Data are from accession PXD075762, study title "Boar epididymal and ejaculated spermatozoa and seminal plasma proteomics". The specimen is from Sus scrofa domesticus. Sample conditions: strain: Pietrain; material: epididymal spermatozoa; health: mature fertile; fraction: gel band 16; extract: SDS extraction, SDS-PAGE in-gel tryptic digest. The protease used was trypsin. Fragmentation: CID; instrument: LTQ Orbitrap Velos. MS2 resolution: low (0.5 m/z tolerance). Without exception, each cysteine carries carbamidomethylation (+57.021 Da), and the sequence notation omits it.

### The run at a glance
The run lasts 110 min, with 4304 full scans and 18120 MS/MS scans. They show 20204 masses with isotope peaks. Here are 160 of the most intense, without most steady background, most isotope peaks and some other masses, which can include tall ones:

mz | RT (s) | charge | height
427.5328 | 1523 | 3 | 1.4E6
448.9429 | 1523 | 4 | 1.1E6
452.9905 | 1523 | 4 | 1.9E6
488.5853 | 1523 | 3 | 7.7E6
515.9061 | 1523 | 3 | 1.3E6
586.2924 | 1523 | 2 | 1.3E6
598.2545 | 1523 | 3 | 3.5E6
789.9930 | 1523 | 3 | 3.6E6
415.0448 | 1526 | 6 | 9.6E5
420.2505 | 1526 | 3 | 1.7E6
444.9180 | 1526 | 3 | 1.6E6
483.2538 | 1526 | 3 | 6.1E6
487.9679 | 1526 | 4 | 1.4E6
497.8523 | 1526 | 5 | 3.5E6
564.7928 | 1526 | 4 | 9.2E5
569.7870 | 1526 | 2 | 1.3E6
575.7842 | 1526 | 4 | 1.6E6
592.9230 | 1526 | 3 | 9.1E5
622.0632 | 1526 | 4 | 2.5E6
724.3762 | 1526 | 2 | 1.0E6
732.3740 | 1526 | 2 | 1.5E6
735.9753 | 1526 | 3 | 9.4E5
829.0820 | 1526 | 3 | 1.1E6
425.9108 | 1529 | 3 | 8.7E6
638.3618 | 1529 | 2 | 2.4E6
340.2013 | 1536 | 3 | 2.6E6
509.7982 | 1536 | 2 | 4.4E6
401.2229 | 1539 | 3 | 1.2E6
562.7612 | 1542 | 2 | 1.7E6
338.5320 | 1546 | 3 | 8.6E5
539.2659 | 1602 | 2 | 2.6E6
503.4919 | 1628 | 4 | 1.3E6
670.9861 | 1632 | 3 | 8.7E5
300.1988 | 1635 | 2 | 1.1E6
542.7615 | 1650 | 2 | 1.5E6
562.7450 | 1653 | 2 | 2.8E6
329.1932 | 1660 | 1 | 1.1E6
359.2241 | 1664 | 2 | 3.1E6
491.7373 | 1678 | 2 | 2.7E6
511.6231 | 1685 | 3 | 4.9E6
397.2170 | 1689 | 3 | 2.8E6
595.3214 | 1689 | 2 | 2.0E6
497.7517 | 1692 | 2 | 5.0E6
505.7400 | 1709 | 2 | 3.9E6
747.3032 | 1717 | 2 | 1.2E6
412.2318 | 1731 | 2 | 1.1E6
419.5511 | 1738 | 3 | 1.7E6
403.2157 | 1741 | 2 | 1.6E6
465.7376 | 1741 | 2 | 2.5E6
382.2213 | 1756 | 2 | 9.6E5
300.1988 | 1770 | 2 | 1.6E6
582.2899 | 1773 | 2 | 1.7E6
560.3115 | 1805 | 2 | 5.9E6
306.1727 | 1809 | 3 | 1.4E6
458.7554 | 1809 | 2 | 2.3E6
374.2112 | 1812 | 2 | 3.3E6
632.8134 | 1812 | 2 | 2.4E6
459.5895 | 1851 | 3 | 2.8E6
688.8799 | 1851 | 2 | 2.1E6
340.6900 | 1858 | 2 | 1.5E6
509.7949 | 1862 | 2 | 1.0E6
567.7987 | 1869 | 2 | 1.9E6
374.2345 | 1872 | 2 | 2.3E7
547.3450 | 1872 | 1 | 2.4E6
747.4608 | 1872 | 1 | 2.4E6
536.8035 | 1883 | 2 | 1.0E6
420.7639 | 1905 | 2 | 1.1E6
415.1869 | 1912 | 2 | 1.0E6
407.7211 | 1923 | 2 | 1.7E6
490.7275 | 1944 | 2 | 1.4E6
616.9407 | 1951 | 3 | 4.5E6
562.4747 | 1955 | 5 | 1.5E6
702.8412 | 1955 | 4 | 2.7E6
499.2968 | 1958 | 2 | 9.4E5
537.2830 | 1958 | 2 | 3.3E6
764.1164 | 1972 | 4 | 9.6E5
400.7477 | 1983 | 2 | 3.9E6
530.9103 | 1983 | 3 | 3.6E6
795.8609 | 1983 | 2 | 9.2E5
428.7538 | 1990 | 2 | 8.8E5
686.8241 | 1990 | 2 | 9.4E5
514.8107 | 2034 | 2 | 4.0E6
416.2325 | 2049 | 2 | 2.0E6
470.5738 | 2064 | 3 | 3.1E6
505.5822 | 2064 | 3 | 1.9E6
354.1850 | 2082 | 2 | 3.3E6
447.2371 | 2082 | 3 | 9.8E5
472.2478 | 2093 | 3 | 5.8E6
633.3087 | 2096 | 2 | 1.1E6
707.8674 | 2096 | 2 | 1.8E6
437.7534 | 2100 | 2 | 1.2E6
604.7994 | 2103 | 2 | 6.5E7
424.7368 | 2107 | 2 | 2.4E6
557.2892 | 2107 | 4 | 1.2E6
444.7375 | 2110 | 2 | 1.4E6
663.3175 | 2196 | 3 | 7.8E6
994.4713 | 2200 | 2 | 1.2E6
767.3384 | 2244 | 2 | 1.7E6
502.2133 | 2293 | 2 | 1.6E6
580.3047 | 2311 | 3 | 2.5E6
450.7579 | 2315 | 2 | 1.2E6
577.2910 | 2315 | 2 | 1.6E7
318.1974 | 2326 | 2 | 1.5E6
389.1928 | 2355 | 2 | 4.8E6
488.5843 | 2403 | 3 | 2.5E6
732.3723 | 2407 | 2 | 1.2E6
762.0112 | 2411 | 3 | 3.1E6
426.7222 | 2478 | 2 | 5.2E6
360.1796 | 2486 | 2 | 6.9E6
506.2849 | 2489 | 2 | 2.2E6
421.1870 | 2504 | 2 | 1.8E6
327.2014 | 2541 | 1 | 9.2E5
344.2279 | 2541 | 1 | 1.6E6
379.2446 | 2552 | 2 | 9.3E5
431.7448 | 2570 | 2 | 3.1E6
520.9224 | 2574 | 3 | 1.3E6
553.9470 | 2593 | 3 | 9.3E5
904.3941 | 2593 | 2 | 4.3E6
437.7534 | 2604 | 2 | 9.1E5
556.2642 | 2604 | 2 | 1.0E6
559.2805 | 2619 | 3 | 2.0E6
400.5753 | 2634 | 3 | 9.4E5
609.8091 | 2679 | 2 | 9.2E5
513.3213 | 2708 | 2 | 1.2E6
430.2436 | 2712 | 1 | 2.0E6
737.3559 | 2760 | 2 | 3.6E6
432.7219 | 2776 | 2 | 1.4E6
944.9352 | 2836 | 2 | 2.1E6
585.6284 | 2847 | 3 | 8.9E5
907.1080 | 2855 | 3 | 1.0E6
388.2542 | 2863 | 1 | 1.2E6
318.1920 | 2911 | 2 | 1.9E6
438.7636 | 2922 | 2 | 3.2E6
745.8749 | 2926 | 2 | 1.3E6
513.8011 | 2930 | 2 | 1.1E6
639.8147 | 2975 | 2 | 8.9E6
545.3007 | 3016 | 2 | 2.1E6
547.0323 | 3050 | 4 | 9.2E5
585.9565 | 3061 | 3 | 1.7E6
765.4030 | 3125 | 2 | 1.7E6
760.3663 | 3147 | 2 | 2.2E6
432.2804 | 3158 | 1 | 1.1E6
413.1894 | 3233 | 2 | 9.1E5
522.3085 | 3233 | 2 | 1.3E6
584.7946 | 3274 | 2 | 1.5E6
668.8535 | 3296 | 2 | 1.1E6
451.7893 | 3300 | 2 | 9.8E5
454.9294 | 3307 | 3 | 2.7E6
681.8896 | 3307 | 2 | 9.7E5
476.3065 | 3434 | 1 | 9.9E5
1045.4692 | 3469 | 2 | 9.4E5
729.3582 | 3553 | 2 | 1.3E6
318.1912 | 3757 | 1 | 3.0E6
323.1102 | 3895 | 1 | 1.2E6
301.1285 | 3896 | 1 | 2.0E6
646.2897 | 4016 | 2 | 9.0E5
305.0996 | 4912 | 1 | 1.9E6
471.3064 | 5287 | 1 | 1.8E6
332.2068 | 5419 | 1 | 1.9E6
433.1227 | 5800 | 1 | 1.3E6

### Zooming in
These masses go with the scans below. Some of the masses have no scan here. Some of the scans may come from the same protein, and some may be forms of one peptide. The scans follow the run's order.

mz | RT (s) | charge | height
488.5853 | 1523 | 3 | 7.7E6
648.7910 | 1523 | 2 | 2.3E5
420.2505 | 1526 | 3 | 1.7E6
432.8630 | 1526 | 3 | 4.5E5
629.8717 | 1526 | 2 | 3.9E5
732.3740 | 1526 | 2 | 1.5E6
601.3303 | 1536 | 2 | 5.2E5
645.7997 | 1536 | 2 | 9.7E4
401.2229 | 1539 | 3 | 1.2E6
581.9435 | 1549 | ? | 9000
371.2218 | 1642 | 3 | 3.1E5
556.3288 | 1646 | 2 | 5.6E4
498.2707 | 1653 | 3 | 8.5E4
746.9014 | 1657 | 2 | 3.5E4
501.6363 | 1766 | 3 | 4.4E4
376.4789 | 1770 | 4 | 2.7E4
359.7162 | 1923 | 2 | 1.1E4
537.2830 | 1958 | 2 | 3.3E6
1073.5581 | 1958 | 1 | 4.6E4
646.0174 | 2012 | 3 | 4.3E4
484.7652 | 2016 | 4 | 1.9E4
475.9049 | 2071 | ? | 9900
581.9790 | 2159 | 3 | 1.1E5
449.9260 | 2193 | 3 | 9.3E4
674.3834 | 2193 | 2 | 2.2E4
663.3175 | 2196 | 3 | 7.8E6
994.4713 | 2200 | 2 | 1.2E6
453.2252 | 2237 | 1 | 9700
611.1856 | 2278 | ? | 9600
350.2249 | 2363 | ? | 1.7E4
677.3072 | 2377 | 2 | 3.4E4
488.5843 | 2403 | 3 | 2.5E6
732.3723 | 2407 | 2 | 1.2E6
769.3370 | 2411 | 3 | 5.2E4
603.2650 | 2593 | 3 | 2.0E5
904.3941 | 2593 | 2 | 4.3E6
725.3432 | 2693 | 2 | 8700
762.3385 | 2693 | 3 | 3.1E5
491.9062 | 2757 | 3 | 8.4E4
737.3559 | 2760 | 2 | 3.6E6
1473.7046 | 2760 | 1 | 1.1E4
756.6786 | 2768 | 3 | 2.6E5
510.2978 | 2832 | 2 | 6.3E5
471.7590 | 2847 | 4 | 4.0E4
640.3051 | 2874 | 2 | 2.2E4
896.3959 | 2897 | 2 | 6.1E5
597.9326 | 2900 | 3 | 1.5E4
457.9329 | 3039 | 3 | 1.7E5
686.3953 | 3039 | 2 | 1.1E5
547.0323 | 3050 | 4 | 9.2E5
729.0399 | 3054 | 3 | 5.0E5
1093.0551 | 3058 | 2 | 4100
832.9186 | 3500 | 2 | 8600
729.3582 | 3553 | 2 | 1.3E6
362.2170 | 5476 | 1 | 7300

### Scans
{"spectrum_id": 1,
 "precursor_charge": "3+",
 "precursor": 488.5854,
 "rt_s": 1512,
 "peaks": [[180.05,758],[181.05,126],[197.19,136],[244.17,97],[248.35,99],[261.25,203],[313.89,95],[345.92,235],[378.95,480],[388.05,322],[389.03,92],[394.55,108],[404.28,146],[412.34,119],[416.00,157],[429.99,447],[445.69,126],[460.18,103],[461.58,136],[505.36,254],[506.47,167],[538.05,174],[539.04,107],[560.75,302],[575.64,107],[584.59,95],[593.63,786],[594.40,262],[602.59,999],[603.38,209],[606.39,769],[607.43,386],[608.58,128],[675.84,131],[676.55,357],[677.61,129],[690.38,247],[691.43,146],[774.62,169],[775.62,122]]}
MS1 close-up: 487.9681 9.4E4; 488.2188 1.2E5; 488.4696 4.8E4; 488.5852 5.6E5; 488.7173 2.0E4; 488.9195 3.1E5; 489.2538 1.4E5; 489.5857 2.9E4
Annotated peaks:
248.35	y2
261.25	b2
345.92	b6(2+)
388.05	y8(2+)
394.55	b7(2+)
404.28	y4
429.99	b8(2+)
505.36	y5
538.05	y11(2+)
602.59	y12(2+)
606.39	y6
607.43	y6 isotope
675.84	y13(2+)
690.38	b6
691.43	b6 isotope
774.62	y8
Best match: LM(+15.99)EGKDPATTGVTK
Confidence: 99%
Protein: Tubulin polymerization promoting protein family member 2 (TPPP2, A0A8D0QLY7)

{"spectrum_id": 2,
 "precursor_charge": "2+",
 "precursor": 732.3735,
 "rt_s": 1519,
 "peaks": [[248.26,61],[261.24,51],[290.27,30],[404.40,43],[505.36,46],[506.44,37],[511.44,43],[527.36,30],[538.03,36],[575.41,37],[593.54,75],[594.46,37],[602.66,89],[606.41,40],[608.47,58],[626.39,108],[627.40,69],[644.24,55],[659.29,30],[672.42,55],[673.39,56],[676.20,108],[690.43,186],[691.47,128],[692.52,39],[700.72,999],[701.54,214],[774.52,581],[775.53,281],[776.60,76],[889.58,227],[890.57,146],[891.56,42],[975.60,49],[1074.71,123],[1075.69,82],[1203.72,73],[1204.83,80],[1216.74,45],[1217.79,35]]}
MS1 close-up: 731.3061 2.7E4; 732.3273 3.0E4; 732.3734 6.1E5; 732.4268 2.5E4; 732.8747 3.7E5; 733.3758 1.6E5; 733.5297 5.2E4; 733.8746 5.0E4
Same neutral mass as scan 1, in a different charge state and at about the same time. Shared peaks include that scan's y2, y4, y5, y6, y8, y11(2+), y12(2+) and y13(2+).
Annotated peaks:
248.26	y2
261.24	b2
404.40	y4
505.36	y5
538.03	y11(2+)
575.41	b5
602.66	y12(2+)
606.41	y6
672.42	b6-H2O
673.39	b6-NH3
676.20	y13(2+)
690.43	b6
774.52	y8
775.53	y8 isotope
889.58	y9
890.57	y9 isotope
1074.71	y11
1075.69	y11 isotope
1203.72	y12
1216.74	b12
1217.79	b12 isotope
Best match: LM(+15.99)EGKDPATTGVTK
Confidence: 99%
Protein: Tubulin polymerization promoting protein family member 2 (TPPP2, A0A8D0QLY7)

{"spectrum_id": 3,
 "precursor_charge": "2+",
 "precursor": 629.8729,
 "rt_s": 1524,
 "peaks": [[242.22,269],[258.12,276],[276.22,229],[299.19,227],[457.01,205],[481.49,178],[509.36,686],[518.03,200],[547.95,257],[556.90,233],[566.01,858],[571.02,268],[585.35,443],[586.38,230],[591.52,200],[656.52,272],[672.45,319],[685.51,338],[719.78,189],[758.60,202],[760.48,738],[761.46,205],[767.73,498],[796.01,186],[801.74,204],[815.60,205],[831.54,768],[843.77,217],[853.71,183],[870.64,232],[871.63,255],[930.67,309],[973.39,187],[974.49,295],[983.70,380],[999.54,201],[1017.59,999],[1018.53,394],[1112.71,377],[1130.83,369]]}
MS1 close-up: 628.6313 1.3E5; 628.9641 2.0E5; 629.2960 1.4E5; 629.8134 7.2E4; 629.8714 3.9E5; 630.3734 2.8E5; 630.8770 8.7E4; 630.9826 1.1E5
Annotated peaks:
242.22	b2
258.12	y2-H2O
276.22	y2
457.01	y8-H2O(2+)
509.36	y9(2+)
556.90	b10(2+) or y10-H2O(2+)
566.01	y10(2+)
760.48	y6
761.46	y6 isotope
831.54	y7
870.64	b8
930.67	y8
983.70	b9
999.54	y9-H2O
1017.59	y9
1018.53	y9 isotope
1112.71	b10
1130.83	y10
Best match: KLSVAKNELEK
Confidence: 99%
Protein: Leucine zipper protein 2 (LUZP2, A0A8D0WZU1)

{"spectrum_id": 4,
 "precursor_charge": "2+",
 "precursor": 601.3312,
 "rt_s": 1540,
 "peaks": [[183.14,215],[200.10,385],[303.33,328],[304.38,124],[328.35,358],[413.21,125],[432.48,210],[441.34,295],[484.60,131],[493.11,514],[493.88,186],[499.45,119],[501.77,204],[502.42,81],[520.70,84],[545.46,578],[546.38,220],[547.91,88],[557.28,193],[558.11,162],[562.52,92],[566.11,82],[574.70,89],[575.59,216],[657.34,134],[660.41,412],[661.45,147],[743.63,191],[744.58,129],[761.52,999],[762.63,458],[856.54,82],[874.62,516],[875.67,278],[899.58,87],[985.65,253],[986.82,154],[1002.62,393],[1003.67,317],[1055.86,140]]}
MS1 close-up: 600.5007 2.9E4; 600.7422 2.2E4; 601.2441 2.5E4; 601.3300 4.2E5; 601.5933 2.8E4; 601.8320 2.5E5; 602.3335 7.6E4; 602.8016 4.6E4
Annotated peaks:
183.14	b2-NH3
200.10	b2
303.33	y2
328.35	b3
432.48	y3
441.34	b4
545.46	y4
546.38	y4 isotope
566.11	y9(2+)
657.34	b6
660.41	y5
661.45	y5 isotope
761.52	y6
762.63	y6 isotope
874.62	y7
875.67	y7 isotope
899.58	b8
985.65	y8-NH3
986.82	y8-NH3 isotope
1002.62	y8
1003.67	y8 isotope
Best match: AQQLTDLERK
Confidence: 99%
Protein: Leucine zipper protein 2 (LUZP2, A0A8D0WZU1)

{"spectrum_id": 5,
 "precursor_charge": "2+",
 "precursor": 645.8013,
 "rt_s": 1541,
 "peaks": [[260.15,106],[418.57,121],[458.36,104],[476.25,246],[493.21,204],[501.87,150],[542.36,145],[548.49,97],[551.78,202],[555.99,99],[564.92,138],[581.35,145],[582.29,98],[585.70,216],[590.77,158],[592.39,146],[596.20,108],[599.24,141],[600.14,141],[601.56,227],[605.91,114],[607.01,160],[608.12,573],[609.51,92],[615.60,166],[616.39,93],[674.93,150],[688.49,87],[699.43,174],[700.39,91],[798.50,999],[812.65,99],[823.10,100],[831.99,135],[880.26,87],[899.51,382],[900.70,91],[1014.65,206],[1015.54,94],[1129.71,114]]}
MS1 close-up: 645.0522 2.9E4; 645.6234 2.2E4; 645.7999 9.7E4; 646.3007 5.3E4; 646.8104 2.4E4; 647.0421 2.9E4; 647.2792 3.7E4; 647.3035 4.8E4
Annotated peaks:
260.15	y3-NH3
476.25	y5-NH3
493.21	y5
564.92	b11(2+)
592.39	y6
608.12	b12(2+) or y12-H2O(2+)
699.43	b7
700.39	b7 isotope
798.50	b8
899.51	b9
900.70	b9 isotope
1014.65	b10
1015.54	b10 isotope
Best match: GIAGREDVTDNSG
Confidence: 99%
Protein: Tubulin polymerization promoting protein family member 2 (TPPP2, A0A8D0QLY7)

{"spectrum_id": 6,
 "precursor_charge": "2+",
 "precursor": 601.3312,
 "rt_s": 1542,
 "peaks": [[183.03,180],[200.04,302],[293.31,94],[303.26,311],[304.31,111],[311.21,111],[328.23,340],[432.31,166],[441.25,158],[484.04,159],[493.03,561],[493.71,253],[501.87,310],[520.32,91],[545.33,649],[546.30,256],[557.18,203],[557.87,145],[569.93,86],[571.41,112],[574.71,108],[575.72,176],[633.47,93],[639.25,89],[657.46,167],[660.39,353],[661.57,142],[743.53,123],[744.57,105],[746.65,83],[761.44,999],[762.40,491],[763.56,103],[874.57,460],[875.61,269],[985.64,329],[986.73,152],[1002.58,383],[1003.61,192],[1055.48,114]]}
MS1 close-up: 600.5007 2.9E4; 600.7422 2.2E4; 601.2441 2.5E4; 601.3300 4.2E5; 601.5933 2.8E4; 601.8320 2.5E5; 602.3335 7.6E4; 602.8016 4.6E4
The same precursor as scan 4 and at about the same time. Shared peaks include scan 4's b6, y2, y3, y4, y5, y6, y7 and y8.
Annotated peaks:
183.03	b2-NH3
200.04	b2
303.26	y2
311.21	b3-NH3
328.23	b3
432.31	y3
441.25	b4
501.87	y8(2+)
545.33	y4
546.30	y4 isotope
639.25	b6-H2O
657.46	b6
660.39	y5
661.57	y5 isotope
761.44	y6
762.40	y6 isotope
874.57	y7
875.61	y7 isotope
1002.58	y8
1003.61	y8 isotope
1055.48	b9
Best match: AQQLTDLERK
Confidence: 99%
Protein: Leucine zipper protein 2 (LUZP2, A0A8D0WZU1)

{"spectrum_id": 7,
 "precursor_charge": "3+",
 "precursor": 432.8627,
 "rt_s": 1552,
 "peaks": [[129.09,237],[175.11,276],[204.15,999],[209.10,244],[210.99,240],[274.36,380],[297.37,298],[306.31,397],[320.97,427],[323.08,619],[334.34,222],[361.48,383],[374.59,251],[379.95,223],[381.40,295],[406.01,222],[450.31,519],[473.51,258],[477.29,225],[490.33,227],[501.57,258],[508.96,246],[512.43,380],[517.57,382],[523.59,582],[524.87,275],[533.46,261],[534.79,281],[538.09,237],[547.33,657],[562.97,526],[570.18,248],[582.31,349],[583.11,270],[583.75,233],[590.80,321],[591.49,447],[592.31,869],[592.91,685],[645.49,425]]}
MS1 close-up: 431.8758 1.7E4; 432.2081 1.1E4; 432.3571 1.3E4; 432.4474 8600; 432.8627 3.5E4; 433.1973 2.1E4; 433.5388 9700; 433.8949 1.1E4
Annotated peaks:
129.09	y1-H2O
204.15	y2
274.36	b2
450.31	y4
512.43	y9(2+)
547.33	b9(2+)
592.31	y10(2+)
Best match: LCKDCGIMDGK
Confidence: 99%
Protein: Tubulin polymerization promoting protein family member 2 (TPPP2, A0A8D0QLY7)

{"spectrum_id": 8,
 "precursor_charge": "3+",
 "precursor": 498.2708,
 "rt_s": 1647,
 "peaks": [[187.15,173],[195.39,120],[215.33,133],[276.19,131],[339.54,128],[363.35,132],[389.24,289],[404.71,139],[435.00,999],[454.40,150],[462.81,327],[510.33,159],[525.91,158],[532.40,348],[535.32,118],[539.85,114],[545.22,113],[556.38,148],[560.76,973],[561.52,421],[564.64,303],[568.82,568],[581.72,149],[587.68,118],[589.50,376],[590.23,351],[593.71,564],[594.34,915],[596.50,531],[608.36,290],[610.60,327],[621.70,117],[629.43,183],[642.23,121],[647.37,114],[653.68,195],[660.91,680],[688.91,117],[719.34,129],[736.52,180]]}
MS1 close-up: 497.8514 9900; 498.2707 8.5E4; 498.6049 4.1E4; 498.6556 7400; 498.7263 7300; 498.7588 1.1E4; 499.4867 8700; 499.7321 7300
Annotated peaks:
276.19	y5(2+)
454.40	y8(2+)
532.40	y10(2+)
560.76	y11(2+)
610.60	y12(2+)
647.37	y6-NH3
660.91	y13(2+)
Best match: ATTVGGVSRLTDTSK
Confidence: 90%
Protein: Tubulin polymerization promoting protein family member 2 (TPPP2, A0A8D0QLY7)

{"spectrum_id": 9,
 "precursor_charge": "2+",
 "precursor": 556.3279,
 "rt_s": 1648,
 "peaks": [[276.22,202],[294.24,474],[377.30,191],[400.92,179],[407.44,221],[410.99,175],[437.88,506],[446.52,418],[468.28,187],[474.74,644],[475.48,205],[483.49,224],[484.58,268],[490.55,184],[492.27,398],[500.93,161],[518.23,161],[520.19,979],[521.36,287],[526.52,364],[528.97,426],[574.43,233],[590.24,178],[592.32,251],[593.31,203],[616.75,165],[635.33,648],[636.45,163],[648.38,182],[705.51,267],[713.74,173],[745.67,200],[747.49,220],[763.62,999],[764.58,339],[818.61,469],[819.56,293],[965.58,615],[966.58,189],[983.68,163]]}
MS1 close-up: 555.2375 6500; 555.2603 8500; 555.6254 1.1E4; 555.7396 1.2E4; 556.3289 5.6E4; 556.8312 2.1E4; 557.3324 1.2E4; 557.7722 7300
Annotated peaks:
276.22	y2-H2O
294.24	y2
407.44	y3
446.52	y7(2+)
474.74	y8(2+)
483.49	b8(2+)
520.19	y4
521.36	y4 isotope
574.43	b5-H2O
592.32	b5
635.33	y5
636.45	y5 isotope
705.51	b6
763.62	y6
764.58	y6 isotope
818.61	b7
819.56	b7 isotope
965.58	b8
966.58	b8 isotope
Best match: YGKKDLLFK
Confidence: 99%
Protein: Leucine zipper protein 2 (LUZP2, A0A8D0WZU1)

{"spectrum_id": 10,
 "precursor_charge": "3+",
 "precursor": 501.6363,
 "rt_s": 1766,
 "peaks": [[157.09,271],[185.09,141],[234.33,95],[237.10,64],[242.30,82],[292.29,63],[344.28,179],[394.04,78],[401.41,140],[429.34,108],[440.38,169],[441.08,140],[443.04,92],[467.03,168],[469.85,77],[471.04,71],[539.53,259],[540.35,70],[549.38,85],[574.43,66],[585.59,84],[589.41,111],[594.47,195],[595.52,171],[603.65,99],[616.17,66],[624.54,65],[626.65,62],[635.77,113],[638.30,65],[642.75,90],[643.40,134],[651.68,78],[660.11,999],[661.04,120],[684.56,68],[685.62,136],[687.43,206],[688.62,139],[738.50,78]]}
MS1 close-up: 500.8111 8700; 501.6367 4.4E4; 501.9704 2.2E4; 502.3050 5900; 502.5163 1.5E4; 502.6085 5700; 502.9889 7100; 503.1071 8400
Annotated peaks:
157.09	a2
185.09	b2
234.33	y2
344.28	y6(2+)
394.04	y7(2+)
539.53	y9(2+)
589.41	b5
603.65	y10(2+)
626.65	b11-H2O(2+)
635.77	b11(2+)
660.11	y11(2+)
687.43	y6
Best match: AIIQYKVPVKESK
Confidence: 99%
Protein: Long-chain-fatty-acid--CoA ligase ACSBG2 (ACSBG2, A0A4X1VSP4)

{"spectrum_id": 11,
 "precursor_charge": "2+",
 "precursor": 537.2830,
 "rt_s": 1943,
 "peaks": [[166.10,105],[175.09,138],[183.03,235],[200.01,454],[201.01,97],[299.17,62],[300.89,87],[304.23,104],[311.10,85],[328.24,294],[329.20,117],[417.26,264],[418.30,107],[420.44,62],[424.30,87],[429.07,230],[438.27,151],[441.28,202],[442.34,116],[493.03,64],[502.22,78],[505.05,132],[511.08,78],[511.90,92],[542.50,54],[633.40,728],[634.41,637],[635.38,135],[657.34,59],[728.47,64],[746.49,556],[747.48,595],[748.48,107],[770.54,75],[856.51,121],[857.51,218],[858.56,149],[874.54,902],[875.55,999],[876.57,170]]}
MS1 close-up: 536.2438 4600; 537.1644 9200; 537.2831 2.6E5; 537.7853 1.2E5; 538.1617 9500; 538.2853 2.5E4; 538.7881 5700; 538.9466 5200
Relative to scan 4, this peptide measures about 128.10 Da lighter. The peaks in common include scan 4's b2, b3, b4 and b6. Shifted by that mass: that scan's y2 to 175.09 (y1 here), y3 to 304.23 (y2 here), y4 to 417.26 (y3 here), y6 to 633.40 (y5 here), y7 to 746.49 (y6 here).
Annotated peaks:
175.09	y1
183.03	b2-NH3
200.01	b2
304.23	y2
311.10	b3-NH3
328.24	b3
417.26	y3
424.30	b4-NH3
441.28	b4
493.03	y8-H2O(2+)
542.50	b5
633.40	y5
657.34	b6
728.47	y6-H2O
746.49	y6
770.54	b7
856.51	y7-H2O
857.51	y7-NH3
858.56	y7-NH3 isotope
874.54	y7
Best match: AQQLTDLER
Confidence: 99%
Protein: Leucine zipper protein 2 (LUZP2, A0A8D0WZU1)

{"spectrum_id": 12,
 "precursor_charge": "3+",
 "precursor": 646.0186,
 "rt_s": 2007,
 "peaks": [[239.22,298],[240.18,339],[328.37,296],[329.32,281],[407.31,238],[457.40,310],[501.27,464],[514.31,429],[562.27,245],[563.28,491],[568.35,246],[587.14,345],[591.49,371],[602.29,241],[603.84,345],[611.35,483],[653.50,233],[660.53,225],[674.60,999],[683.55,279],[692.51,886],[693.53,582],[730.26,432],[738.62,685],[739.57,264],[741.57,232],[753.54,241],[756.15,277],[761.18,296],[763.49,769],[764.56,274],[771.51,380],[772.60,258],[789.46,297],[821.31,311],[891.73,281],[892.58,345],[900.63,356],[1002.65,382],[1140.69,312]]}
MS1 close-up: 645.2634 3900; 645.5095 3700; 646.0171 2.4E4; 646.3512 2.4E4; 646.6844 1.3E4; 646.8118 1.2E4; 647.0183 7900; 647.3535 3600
Annotated peaks:
407.31	y3
587.14	b10(2+)
591.49	y5
660.53	b6
674.60	y12(2+)
692.51	y6
730.26	b13(2+)
738.62	y13(2+)
763.49	y7
764.56	y7 isotope
771.51	b7-H2O
789.46	b7
891.73	y8
Best match: ETTEKAEKQQATIAFLK
Confidence: 99%
Protein: Leucine zipper protein 2 (LUZP2, A0A8D0WZU1)

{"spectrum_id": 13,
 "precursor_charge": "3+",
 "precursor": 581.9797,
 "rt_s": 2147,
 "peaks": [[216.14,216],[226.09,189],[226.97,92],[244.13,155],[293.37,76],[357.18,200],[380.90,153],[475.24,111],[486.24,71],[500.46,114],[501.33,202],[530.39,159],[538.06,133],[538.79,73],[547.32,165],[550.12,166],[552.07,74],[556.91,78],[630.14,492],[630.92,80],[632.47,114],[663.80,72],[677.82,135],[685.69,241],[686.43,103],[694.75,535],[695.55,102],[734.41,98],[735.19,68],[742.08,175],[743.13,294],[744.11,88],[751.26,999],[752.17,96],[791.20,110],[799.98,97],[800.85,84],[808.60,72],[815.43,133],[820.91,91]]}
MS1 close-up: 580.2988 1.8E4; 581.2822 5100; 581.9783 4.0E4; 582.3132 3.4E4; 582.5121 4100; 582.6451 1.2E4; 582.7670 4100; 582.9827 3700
Annotated peaks:
216.14	a2
226.09	b2-H2O
244.13	b2
357.18	b3
380.90	y6(2+) or b10(3+)
475.24	y4
486.24	b4
530.39	y9(2+)
556.91	y10-H2O(2+)
630.14	y11(2+)
694.75	y12(2+)
743.13	b13(2+)
751.26	y13(2+)
815.43	y14(2+)
Best match: NELEKAALDRESQLK
Confidence: 99%
Protein: Leucine zipper protein 2 (LUZP2, A0A8D0WZU1)

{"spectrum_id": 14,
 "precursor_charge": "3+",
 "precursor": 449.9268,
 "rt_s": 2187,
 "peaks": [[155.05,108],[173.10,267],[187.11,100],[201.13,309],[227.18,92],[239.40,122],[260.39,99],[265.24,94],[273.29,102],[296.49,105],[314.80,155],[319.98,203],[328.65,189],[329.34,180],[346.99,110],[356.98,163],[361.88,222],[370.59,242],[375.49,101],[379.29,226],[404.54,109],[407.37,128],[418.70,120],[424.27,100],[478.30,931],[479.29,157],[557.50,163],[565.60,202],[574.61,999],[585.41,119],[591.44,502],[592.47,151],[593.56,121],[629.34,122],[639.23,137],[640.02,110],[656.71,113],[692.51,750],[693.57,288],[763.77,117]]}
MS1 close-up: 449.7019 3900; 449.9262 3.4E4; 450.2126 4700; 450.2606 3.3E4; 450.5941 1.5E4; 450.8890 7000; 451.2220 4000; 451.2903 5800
Compared with scan 12, this peptide measures about 588.28 Da lighter. Shared peaks include scan 12's y3, y5 and y6. Moved by the same mass: that scan's b7 to 201.13 (b2 here).
Annotated peaks:
173.10	a2
201.13	b2
260.39	y2
296.49	y5(2+)
328.65	b6(2+)
346.99	y6(2+)
379.29	b7(2+)
407.37	y3
478.30	y4
479.29	y4 isotope
574.61	y10(2+)
585.41	b5
591.44	y5
592.47	y5 isotope
692.51	y6
693.57	y6 isotope
Best match: AEKQQATIAFLK
Confidence: 99%
Protein: Leucine zipper protein 2 (LUZP2, A0A8D0WZU1)

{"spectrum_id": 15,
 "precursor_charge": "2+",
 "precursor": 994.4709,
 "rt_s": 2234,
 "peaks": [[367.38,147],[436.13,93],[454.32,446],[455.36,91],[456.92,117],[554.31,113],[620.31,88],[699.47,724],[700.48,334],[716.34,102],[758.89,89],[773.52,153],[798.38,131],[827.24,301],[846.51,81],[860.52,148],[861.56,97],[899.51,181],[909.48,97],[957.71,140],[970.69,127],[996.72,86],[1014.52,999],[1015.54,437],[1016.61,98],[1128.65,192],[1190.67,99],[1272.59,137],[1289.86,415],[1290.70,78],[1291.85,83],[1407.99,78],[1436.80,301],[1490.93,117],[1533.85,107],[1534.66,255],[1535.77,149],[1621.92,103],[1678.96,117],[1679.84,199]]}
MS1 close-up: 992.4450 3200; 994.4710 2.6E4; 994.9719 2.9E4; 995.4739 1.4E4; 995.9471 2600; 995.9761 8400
Relative to scan 5, this peptide measures about 697.34 Da heavier. The peaks in common include scan 5's b7, b8, b9 and b10. Shifted by that mass: scan 5's y5 to 1190.67 (y11 here), y6 to 1289.86 (y12 here).
Annotated peaks:
367.38	y3
454.32	y4
699.47	b7
700.48	b7 isotope
716.34	y6
773.52	y7
798.38	b8
860.52	y8
861.56	y8 isotope
899.51	b9
909.48	y17(2+)
996.72	b10-H2O
1014.52	b10
1015.54	b10 isotope
1128.65	b11
1190.67	y11
1272.59	b13 or y12-NH3
1289.86	y12
1290.70	y12 isotope
1407.99	a14
1533.85	y14
1534.66	b15
1535.77	b15 isotope
1621.92	b16
1678.96	b17
Best match: GIAGREDVTDNSGYVSGYK
Confidence: 99%
Protein: Tubulin polymerization promoting protein family member 2 (TPPP2, A0A8D0QLY7)

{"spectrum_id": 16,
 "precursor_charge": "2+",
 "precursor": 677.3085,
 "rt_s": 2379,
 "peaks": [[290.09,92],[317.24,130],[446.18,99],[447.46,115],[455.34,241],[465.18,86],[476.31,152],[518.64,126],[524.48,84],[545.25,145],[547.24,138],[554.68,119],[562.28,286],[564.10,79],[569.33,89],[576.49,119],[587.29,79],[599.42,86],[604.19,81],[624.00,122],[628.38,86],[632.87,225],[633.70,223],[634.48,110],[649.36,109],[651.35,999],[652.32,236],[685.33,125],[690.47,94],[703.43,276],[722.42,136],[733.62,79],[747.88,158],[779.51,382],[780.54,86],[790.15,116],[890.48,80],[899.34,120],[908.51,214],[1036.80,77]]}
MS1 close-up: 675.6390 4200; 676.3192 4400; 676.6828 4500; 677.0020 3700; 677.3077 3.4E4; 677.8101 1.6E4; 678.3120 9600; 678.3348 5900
Annotated peaks:
317.24	b3
446.18	b4
455.34	y4
547.24	a5
599.42	y11(2+)
651.35	y6
652.32	y6 isotope
685.33	b7-H2O
703.43	b7
722.42	y7
779.51	y8
780.54	y8 isotope
890.48	y9-H2O
899.34	b9
908.51	y9
1036.80	b10
Best match: VGCEEGAPVHLDA
Confidence: 99%
Protein: Ribonuclease A-domain domain-containing protein (LOC110261716, A0A8D0QD84)

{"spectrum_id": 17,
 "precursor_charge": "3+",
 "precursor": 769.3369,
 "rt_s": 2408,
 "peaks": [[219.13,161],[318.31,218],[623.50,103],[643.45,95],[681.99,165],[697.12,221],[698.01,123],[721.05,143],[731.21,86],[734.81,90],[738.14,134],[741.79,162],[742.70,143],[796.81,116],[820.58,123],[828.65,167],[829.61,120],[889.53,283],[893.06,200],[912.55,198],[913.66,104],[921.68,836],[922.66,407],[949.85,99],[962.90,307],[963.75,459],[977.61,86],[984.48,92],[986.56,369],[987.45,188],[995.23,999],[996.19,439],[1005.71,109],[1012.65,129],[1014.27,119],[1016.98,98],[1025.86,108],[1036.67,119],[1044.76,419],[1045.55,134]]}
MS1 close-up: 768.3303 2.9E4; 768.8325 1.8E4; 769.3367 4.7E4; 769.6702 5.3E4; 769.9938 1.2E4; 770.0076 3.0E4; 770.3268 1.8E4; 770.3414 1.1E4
Annotated peaks:
219.13	b2
318.31	b3
623.50	y5
741.79	y13(2+)
828.65	y15(2+)
893.06	y16(2+)
912.55	b9
913.66	b9 isotope
921.68	y17(2+)
963.75	b18(2+)
995.23	y18(2+)
1044.76	y19(2+)
Best match: FAVFGESSSSGTEM(+15.99)NNKNFSK + a sodium ion in place of a proton (+21.982 Da) (site open)
Confidence: 90%
Protein: Tubulin polymerization promoting protein family member 2 (TPPP2, A0A8D0QLY7)

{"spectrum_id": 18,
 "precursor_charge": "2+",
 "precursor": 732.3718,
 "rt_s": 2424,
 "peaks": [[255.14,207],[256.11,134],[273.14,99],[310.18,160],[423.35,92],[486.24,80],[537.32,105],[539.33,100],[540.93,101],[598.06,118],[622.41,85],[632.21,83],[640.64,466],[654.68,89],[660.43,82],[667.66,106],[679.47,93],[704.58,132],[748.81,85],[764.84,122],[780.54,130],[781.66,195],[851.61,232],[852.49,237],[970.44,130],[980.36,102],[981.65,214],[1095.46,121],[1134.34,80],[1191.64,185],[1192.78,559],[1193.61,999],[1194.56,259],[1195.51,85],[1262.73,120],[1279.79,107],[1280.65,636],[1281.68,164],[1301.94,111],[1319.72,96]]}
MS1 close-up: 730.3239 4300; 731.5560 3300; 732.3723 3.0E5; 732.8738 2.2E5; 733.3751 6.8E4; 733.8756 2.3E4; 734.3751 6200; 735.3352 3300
Annotated peaks:
255.14	b3-H2O
273.14	b3
310.18	y2
423.35	y3
537.32	y4
780.54	b8-H2O
1191.64	y10
Best match: GKSPDEALENIYK
Confidence: 90%
Protein: Tubulin polymerization promoting protein family member 2 (TPPP2, A0A8D0QLY7)

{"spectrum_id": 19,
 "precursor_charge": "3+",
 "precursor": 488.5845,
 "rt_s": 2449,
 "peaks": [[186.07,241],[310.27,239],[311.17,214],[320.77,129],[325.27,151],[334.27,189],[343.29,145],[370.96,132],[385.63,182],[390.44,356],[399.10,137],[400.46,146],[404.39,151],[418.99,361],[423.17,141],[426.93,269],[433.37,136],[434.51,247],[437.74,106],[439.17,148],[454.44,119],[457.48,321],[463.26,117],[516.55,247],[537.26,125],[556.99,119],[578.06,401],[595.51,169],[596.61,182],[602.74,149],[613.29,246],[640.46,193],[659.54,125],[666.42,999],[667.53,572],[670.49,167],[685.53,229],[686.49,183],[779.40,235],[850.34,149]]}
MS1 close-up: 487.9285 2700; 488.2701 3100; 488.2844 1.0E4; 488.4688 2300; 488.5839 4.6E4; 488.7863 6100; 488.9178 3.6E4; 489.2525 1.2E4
Same neutral mass as scan 18, at another charge and at about the same time. Shared peaks include that scan's y2, y3 and y4.
Annotated peaks:
186.07	b2 or b4(2+)
310.27	y2
343.29	b7(2+)
390.44	y6(2+)
423.17	y3
537.26	y4
578.06	b11(2+)
596.61	y10(2+)
659.54	b12(2+)
666.42	y5
667.53	y5 isotope
685.53	b7
779.40	y6
850.34	y7
Best match: GKSPDEALENIYK
Confidence: 99%
Protein: Tubulin polymerization promoting protein family member 2 (TPPP2, A0A8D0QLY7)

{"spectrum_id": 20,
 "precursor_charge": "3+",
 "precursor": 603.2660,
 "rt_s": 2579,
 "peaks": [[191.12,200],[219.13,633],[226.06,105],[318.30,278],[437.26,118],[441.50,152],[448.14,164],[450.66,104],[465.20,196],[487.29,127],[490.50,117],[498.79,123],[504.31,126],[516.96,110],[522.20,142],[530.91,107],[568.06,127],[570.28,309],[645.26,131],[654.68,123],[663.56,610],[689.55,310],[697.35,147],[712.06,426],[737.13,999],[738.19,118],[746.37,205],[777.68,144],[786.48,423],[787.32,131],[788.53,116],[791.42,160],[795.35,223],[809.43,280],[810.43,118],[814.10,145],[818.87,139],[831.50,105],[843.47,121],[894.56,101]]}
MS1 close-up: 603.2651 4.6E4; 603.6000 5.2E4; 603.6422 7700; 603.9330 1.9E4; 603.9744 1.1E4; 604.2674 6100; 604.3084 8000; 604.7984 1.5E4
Compared with scan 17, the neutral mass is about 498.21 Da lighter. Shared peaks include scan 17's b2 and b3. Moved by the same mass, divided by the ion's charge: that scan's y19(2+) to 795.35 (y15(2+) here).
Annotated peaks:
191.12	a2
219.13	b2
318.30	b3
437.26	a4
465.20	b4
504.31	b5-H2O or y4-H2O
522.20	y4 or b5
570.28	b12-H2O(2+) or y11-H2O(2+)
786.48	y15-H2O(2+)
791.42	y7-H2O
795.35	y15(2+)
809.43	y7
810.43	y7 isotope
Best match: FAVFGESSSSGTEM(+15.99)NNK
Confidence: 90%
Protein: Tubulin polymerization promoting protein family member 2 (TPPP2, A0A8D0QLY7)

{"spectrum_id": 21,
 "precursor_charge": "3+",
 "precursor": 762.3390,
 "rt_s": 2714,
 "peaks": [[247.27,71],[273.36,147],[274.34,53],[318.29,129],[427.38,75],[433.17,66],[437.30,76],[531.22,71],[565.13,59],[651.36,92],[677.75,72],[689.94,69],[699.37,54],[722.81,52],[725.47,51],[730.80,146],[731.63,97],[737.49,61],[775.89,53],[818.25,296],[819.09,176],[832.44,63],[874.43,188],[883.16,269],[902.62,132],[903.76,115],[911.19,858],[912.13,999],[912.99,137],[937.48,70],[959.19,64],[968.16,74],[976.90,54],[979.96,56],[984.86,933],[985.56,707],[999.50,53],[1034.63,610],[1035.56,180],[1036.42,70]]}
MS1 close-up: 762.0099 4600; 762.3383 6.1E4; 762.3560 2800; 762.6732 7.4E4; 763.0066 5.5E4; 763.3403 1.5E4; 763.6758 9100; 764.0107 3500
Annotated peaks:
318.29	b3
437.30	a4
651.36	b6
689.94	y19(3+)
730.80	y13(2+)
737.49	y6
818.25	y15(2+)
911.19	y17(2+)
984.86	y18(2+)
Best match: FAVFGESSSSGTEM(+15.99)N(+0.98)NKNFSK
Confidence: 45%
Other possibilities: FAVFGESSSSGTEM(+15.99)NNKN(+0.98)FSK, probability 20%; FAVFGESSSSGTEM(+15.99)NN(+0.98)KNFSK, probability 20%
Protein: Tubulin polymerization promoting protein family member 2 (TPPP2, A0A8D0QLY7)

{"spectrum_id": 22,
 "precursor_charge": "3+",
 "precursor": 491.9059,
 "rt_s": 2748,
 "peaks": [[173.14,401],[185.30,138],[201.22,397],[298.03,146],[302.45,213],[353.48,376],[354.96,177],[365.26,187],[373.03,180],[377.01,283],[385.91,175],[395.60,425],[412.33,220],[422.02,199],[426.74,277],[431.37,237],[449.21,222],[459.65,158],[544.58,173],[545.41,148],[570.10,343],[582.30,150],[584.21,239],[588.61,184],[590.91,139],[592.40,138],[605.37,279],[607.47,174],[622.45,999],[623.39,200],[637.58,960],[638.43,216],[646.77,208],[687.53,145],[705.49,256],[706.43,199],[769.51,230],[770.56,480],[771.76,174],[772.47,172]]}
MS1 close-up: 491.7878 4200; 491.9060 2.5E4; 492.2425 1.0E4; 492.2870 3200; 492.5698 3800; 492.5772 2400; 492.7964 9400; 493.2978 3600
Annotated peaks:
173.14	a2
201.22	b2
353.48	b6(2+)
365.26	y3
426.74	b7(2+)
431.37	b4-H2O
449.21	y7(2+) or b4
590.91	b10(2+)
605.37	y5-NH3
622.45	y5
623.39	y5 isotope
637.58	y10(2+)
705.49	b6
769.51	y6
Best match: TVTFQQFQEAM(+15.99)K
Confidence: 99%
Protein: Tubulin polymerization promoting protein family member 2 (TPPP2, A0A8D0QLY7)

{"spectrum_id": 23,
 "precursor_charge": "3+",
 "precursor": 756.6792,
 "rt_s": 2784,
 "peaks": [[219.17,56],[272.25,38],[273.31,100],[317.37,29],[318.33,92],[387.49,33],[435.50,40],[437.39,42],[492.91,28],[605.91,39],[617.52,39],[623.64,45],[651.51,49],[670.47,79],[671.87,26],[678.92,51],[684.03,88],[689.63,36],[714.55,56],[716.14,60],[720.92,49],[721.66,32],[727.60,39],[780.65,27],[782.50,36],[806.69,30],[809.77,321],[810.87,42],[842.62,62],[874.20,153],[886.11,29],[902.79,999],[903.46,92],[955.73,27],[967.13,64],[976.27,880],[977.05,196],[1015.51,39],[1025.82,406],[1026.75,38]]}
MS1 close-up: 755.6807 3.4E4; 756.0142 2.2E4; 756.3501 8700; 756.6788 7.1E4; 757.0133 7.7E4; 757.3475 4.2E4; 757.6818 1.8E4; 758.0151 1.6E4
Relative to scan 17, the neutral mass is about 37.97 Da lighter. The peaks in common include scan 17's b2 and b3. Shifted by that mass, divided by the ion's charge: scan 17's y15(2+) to 809.77, y16(2+) to 874.20, y17(2+) to 902.79, y18(2+) to 976.27, y19(2+) to 1025.82.
Annotated peaks:
219.17	b2
318.33	b3
651.51	b6
678.92	y12(2+)
684.03	y19(3+)
809.77	y15(2+)
874.20	y16(2+)
902.79	y17(2+)
976.27	y18(2+)
1025.82	y19(2+)
Best match: FAVFGESSSSGTEMNNKNFSK
Confidence: 90%
Protein: Tubulin polymerization promoting protein family member 2 (TPPP2, A0A8D0QLY7)

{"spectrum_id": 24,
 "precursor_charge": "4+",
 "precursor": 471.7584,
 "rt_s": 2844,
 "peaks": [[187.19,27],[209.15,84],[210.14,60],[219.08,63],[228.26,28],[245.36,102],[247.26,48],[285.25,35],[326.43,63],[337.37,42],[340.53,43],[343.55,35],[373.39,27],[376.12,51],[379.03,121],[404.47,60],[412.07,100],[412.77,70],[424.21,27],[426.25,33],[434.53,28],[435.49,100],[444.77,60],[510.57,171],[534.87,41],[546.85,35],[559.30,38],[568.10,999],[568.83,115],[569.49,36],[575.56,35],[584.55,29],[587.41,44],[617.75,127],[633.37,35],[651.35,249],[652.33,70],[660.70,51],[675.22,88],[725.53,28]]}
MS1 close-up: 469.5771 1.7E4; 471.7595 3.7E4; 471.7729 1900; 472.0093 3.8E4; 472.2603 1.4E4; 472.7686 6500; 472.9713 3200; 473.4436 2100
Annotated peaks:
247.26	b2
379.03	y10(3+)
412.07	y11(3+)
435.49	b4
510.57	y9(2+)
568.10	y10(2+)
617.75	y11(2+)
633.37	b6-H2O
651.35	b6
652.33	b6 isotope
660.70	y6
675.22	y12(2+)
Best match: M(+15.99)VTSTDVDIVFSKVKAK
Confidence: 99%
Protein: Tubulin polymerization promoting protein family member 2 (TPPP2, A0A8D0QLY7)

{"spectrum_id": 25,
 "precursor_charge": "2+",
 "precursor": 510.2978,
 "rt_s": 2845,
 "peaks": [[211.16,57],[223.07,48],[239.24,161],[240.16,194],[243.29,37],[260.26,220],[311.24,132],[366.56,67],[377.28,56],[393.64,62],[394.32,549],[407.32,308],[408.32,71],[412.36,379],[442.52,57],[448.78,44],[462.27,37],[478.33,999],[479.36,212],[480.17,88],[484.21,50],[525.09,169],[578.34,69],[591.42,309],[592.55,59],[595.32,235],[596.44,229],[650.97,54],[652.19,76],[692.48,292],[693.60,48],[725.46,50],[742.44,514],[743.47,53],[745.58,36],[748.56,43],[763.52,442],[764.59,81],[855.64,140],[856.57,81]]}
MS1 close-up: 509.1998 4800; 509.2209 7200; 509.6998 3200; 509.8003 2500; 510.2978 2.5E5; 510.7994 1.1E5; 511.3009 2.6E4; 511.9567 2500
Against scan 14, this peptide measures about 328.18 Da lighter. The peaks in common include that scan's y2, y3, y4, y5 and y6.
Annotated peaks:
239.24	b2-H2O
240.16	b2-NH3
243.29	y2-NH3
260.26	y2
311.24	b3-NH3
407.32	y3
408.32	y3 isotope
478.33	y4
479.36	y4 isotope
591.42	y5
592.55	y5 isotope
595.32	b6-H2O
692.48	y6
693.60	y6 isotope
742.44	b7-H2O
745.58	y7-H2O
763.52	y7
764.59	y7 isotope
855.64	b8-H2O
856.57	b8-H2O isotope
Best match: QQATIAFLK
Confidence: 99%
Protein: Leucine zipper protein 2 (LUZP2, A0A8D0WZU1)

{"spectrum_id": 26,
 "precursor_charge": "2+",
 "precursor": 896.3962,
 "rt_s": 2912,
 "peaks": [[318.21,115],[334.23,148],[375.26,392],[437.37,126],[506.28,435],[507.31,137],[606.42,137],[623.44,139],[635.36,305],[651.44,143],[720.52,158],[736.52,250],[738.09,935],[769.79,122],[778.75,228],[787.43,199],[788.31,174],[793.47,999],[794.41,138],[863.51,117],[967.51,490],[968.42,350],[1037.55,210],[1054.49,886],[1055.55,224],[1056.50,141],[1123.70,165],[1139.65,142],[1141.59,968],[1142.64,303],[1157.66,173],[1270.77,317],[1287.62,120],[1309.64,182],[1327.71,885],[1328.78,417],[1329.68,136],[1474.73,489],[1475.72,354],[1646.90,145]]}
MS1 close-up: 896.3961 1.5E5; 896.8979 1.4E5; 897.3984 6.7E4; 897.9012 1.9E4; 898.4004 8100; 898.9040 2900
Against scan 20, this peptide measures about 16.00 Da lighter. Shared peaks include that scan's b3. Shifted by that mass, divided by the ion's charge: scan 20's y7 to 793.47, y15(2+) to 787.43.
Annotated peaks:
318.21	b3
375.26	y3
437.37	a4
506.28	y4
507.31	y4 isotope
623.44	a6
635.36	y5
651.44	b6
720.52	b7-H2O
736.52	y6
738.09	y14(2+)
787.43	y15(2+)
793.47	y7
794.41	y7 isotope
863.51	y8-NH3
967.51	y9
968.42	y9 isotope
1037.55	y10-NH3
1054.49	y10
1055.55	y10 isotope
1139.65	b12-H2O
1141.59	y11
1142.64	y11 isotope
1157.66	b12
1270.77	y12
1309.64	y13-H2O
1327.71	y13
1328.78	y13 isotope
1474.73	y14
1475.72	y14 isotope
Best match: FAVFGESSSSGTEMNNK
Confidence: 99%
Protein: Tubulin polymerization promoting protein family member 2 (TPPP2, A0A8D0QLY7)

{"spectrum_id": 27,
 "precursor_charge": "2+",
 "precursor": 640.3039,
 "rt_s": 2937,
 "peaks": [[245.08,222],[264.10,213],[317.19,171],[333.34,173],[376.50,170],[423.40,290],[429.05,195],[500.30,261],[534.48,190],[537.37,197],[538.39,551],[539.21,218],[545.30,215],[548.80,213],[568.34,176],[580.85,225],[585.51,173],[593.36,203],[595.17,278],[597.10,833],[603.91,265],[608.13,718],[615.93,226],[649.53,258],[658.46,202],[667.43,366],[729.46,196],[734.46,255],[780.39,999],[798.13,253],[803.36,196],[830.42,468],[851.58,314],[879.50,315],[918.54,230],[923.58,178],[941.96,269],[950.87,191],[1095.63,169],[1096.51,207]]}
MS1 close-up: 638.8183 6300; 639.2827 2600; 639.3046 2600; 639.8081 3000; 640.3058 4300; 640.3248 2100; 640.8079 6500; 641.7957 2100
Annotated peaks:
423.40	y3
500.30	b5
538.39	y4
539.21	y4 isotope
597.10	y10(2+)
667.43	y5
780.39	y6
851.58	y7
1095.63	y9
Best match: SPDEALEN(+0.98)IYK
Confidence: 95%
Protein: Tubulin polymerization promoting protein family member 2 (TPPP2, A0A8D0QLY7)

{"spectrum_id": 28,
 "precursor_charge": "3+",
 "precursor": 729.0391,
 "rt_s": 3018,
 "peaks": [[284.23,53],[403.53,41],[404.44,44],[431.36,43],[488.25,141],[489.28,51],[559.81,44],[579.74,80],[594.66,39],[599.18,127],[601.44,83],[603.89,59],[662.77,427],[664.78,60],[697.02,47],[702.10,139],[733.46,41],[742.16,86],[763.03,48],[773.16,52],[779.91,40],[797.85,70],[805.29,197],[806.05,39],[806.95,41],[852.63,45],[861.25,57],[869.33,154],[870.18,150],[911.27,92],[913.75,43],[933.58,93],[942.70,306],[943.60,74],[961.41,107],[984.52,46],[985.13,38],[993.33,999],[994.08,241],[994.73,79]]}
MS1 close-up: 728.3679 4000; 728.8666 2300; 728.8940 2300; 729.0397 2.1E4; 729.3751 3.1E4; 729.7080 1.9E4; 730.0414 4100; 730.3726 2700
Annotated peaks:
284.23	b3-H2O
488.25	y4
489.28	y4 isotope
601.44	y5
662.77	y16(3+)
805.29	y13(2+)
942.70	y15(2+)
993.33	y16(2+)
Best match: TVTFQQFQEAM(+15.99)KELGQKR
Confidence: 90%
Protein: Tubulin polymerization promoting protein family member 2 (TPPP2, A0A8D0QLY7)

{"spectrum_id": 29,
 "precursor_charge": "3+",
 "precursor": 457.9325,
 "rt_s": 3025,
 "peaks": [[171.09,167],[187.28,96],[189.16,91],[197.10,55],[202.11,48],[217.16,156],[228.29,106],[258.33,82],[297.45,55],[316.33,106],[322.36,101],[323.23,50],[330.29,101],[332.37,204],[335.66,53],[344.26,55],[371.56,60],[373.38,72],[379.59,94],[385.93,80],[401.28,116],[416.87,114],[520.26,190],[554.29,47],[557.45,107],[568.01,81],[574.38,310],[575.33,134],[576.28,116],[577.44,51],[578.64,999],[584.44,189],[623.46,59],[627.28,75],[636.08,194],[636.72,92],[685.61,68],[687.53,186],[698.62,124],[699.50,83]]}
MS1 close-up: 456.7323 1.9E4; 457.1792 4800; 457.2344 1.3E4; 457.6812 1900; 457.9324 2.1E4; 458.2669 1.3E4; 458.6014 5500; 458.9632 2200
Annotated peaks:
189.16	a2
217.16	b2
316.33	b3
332.37	y3
344.26	y6(2+)
557.45	y5-NH3
574.38	y5
575.33	y5 isotope
578.64	y10(2+)
636.08	y11(2+)
685.61	b6
687.53	y6
Best match: TDVQKLLEIGQK
Confidence: 99%
Protein: Leucine zipper protein 2 (LUZP2, A0A8D0WZU1)

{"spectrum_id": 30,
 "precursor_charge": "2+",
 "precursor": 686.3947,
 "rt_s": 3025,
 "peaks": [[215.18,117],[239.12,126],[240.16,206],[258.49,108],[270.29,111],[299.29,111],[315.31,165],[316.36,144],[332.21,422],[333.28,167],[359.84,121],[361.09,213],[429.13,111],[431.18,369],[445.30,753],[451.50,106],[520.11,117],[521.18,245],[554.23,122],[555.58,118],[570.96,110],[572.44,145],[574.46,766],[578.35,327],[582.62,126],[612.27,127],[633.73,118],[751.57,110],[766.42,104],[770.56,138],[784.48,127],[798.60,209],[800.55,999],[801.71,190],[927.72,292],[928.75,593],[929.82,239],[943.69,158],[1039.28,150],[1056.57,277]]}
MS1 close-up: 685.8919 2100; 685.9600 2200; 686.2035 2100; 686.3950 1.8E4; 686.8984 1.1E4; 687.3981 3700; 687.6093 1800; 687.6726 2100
Same neutral mass as scan 29, in a different charge state and at about the same time. The peaks in common include scan 29's y3, y5 and y10(2+).
Annotated peaks:
315.31	y3-NH3
332.21	y3
445.30	y4
554.23	b5-H2O
555.58	b5-NH3
572.44	b5
574.46	y5
578.35	y10(2+)
798.60	b7
800.55	y7
801.71	y7 isotope
927.72	b8
928.75	y8
929.82	y8 isotope
1056.57	y9
Best match: TDVQKLLEIGQK
Confidence: 99%
Protein: Leucine zipper protein 2 (LUZP2, A0A8D0WZU1)

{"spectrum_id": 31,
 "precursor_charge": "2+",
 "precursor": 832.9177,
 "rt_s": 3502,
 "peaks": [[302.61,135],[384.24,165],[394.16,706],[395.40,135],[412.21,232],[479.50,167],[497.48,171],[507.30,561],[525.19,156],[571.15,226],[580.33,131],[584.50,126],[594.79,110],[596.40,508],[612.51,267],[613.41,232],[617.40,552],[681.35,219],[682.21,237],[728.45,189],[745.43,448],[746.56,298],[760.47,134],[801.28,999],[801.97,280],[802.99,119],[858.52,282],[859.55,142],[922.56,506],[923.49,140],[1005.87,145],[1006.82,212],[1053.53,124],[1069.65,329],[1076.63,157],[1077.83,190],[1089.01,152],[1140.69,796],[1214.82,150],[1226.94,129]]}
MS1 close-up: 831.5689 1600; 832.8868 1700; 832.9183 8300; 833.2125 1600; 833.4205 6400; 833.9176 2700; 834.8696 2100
Annotated peaks:
384.24	a4
394.16	b4-H2O
412.21	b4
507.30	b5-H2O
571.15	y9(2+)
580.33	y4
596.40	b6
681.35	y5
922.56	y7
923.49	y7 isotope
1069.65	y8
1140.69	y9
1214.82	b11
Best match: (-17.03)-QQATIAFLKTEM(+15.99)ER
Confidence: 99%
Protein: Leucine zipper protein 2 (LUZP2, A0A8D0WZU1)

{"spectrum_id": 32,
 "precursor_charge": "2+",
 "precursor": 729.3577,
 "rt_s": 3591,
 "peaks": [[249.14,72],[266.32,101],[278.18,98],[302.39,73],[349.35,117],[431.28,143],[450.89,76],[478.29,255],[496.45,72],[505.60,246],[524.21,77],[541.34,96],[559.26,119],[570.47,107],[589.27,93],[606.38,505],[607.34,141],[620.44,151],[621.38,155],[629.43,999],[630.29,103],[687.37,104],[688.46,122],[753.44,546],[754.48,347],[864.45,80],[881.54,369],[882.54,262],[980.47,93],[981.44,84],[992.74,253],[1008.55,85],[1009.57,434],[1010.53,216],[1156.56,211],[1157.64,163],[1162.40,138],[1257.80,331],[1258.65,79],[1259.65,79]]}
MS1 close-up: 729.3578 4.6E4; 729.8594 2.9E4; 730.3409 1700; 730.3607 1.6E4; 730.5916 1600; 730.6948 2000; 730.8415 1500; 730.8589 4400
Compared with scan 22, this peptide measures about 16.00 Da lighter. Moved by the same mass, divided by the ion's charge: scan 22's y3 to 349.35, y5 to 606.38, y6 to 753.44, y10(2+) to 629.43.
Annotated peaks:
278.18	y2
302.39	b3
349.35	y3
431.28	b4-H2O
478.29	y4
496.45	y8-H2O(2+)
505.60	y8(2+)
559.26	b5-H2O
589.27	y5-NH3
606.38	y5
607.34	y5 isotope
620.44	y10-H2O(2+)
629.43	y10(2+)
687.37	b6-H2O
688.46	b6-NH3
753.44	y6
754.48	y6 isotope
864.45	y7-NH3
881.54	y7
882.54	y7 isotope
980.47	b8
1009.57	y8
1010.53	y8 isotope
1156.56	y9
1157.64	y9 isotope
1257.80	y10
1258.65	y10 isotope
Best match: TVTFQQFQEAMK
Confidence: 99%
Protein: Tubulin polymerization promoting protein family member 2 (TPPP2, A0A8D0QLY7)

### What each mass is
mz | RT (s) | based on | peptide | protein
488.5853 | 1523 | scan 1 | LM(+15.99)EGKDPATTGVTK | TPPP2
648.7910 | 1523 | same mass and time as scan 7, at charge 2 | LCKDCGIMDGK | TPPP2
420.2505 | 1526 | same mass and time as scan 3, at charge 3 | KLSVAKNELEK | LUZP2
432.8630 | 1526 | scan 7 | LCKDCGIMDGK | TPPP2
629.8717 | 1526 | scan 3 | KLSVAKNELEK | LUZP2
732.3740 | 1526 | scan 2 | LM(+15.99)EGKDPATTGVTK | TPPP2
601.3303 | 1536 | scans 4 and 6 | AQQLTDLERK | LUZP2
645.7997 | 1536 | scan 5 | GIAGREDVTDNSG | TPPP2
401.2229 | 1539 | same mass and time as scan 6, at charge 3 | AQQLTDLERK | LUZP2
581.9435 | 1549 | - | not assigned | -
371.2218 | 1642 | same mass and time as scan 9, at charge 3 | YGKKDLLFK | LUZP2
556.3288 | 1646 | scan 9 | YGKKDLLFK | LUZP2
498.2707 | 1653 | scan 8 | ATTVGGVSRLTDTSK | TPPP2
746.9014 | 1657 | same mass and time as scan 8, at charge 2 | ATTVGGVSRLTDTSK | TPPP2
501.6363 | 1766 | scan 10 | AIIQYKVPVKESK | ACSBG2
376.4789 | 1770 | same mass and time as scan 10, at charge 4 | AIIQYKVPVKESK | ACSBG2
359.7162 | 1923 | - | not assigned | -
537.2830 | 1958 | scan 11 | AQQLTDLER | LUZP2
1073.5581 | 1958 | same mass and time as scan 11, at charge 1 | AQQLTDLER | LUZP2
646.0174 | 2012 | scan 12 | ETTEKAEKQQATIAFLK | LUZP2
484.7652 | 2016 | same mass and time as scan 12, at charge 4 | ETTEKAEKQQATIAFLK | LUZP2
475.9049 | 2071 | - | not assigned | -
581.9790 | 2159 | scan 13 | NELEKAALDRESQLK | LUZP2
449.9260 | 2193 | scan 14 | AEKQQATIAFLK | LUZP2
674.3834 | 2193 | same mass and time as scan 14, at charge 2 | AEKQQATIAFLK | LUZP2
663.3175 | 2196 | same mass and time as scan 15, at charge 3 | GIAGREDVTDNSGYVSGYK | TPPP2
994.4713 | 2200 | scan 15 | GIAGREDVTDNSGYVSGYK | TPPP2
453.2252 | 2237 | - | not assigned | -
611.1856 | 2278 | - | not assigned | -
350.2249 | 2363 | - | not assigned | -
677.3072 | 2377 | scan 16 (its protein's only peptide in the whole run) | VGCEEGAPVHLDA | Ribonuclease A-domain domain-containing protein (A0A8D0QD84) (rests on one peptide)
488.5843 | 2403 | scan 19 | GKSPDEALENIYK | TPPP2
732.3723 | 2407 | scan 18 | GKSPDEALENIYK | TPPP2
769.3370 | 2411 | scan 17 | FAVFGESSSSGTEM(+15.99)NNKNFSK, carrying a sodium ion in place of a proton (+21.982 Da) at an undetermined site | TPPP2
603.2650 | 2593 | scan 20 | FAVFGESSSSGTEM(+15.99)NNK | TPPP2
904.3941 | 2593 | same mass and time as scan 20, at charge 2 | FAVFGESSSSGTEM(+15.99)NNK | TPPP2
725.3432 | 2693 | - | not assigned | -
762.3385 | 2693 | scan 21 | FAVFGESSSSGTEM(+15.99)N(+0.98)NKNFSK (site uncertain) | TPPP2
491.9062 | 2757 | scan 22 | TVTFQQFQEAM(+15.99)K | TPPP2
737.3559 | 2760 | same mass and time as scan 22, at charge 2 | TVTFQQFQEAM(+15.99)K | TPPP2
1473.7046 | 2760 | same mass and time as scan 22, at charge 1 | TVTFQQFQEAM(+15.99)K | TPPP2
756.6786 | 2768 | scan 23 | FAVFGESSSSGTEMNNKNFSK | TPPP2
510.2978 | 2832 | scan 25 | QQATIAFLK | LUZP2
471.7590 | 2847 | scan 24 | M(+15.99)VTSTDVDIVFSKVKAK | TPPP2
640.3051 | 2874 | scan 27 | SPDEALEN(+0.98)IYK | TPPP2
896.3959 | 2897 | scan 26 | FAVFGESSSSGTEMNNK | TPPP2
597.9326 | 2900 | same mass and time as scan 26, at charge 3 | FAVFGESSSSGTEMNNK | TPPP2
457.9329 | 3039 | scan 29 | TDVQKLLEIGQK | LUZP2
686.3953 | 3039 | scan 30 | TDVQKLLEIGQK | LUZP2
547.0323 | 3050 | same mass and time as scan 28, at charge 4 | TVTFQQFQEAM(+15.99)KELGQKR | TPPP2
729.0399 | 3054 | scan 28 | TVTFQQFQEAM(+15.99)KELGQKR | TPPP2
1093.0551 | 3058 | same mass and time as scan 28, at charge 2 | TVTFQQFQEAM(+15.99)KELGQKR | TPPP2
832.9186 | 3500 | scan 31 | (-17.03)-QQATIAFLKTEM(+15.99)ER | LUZP2
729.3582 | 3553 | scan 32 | TVTFQQFQEAMK | TPPP2
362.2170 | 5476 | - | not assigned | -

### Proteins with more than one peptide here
- Scans 1, 2, 5, 7, 8, 15, 17, 18, 19, 20, 21, 22, 23, 24, 26, 27, 28 and 32: 12 peptides of Tubulin polymerization promoting protein family member 2 (TPPP2, A0A8D0QLY7). These scans cover residues 12-60, 64-81, 84-125 and 142-160 of its 171 residues.
- Scans 3, 4, 6, 9, 11, 12, 13, 14, 25, 29, 30 and 31: 10 peptides of Leucine zipper protein 2 (LUZP2, A0A8D0WZU1). These scans cover residues 71-82, 100-121 and 166-204 of its 344 residues.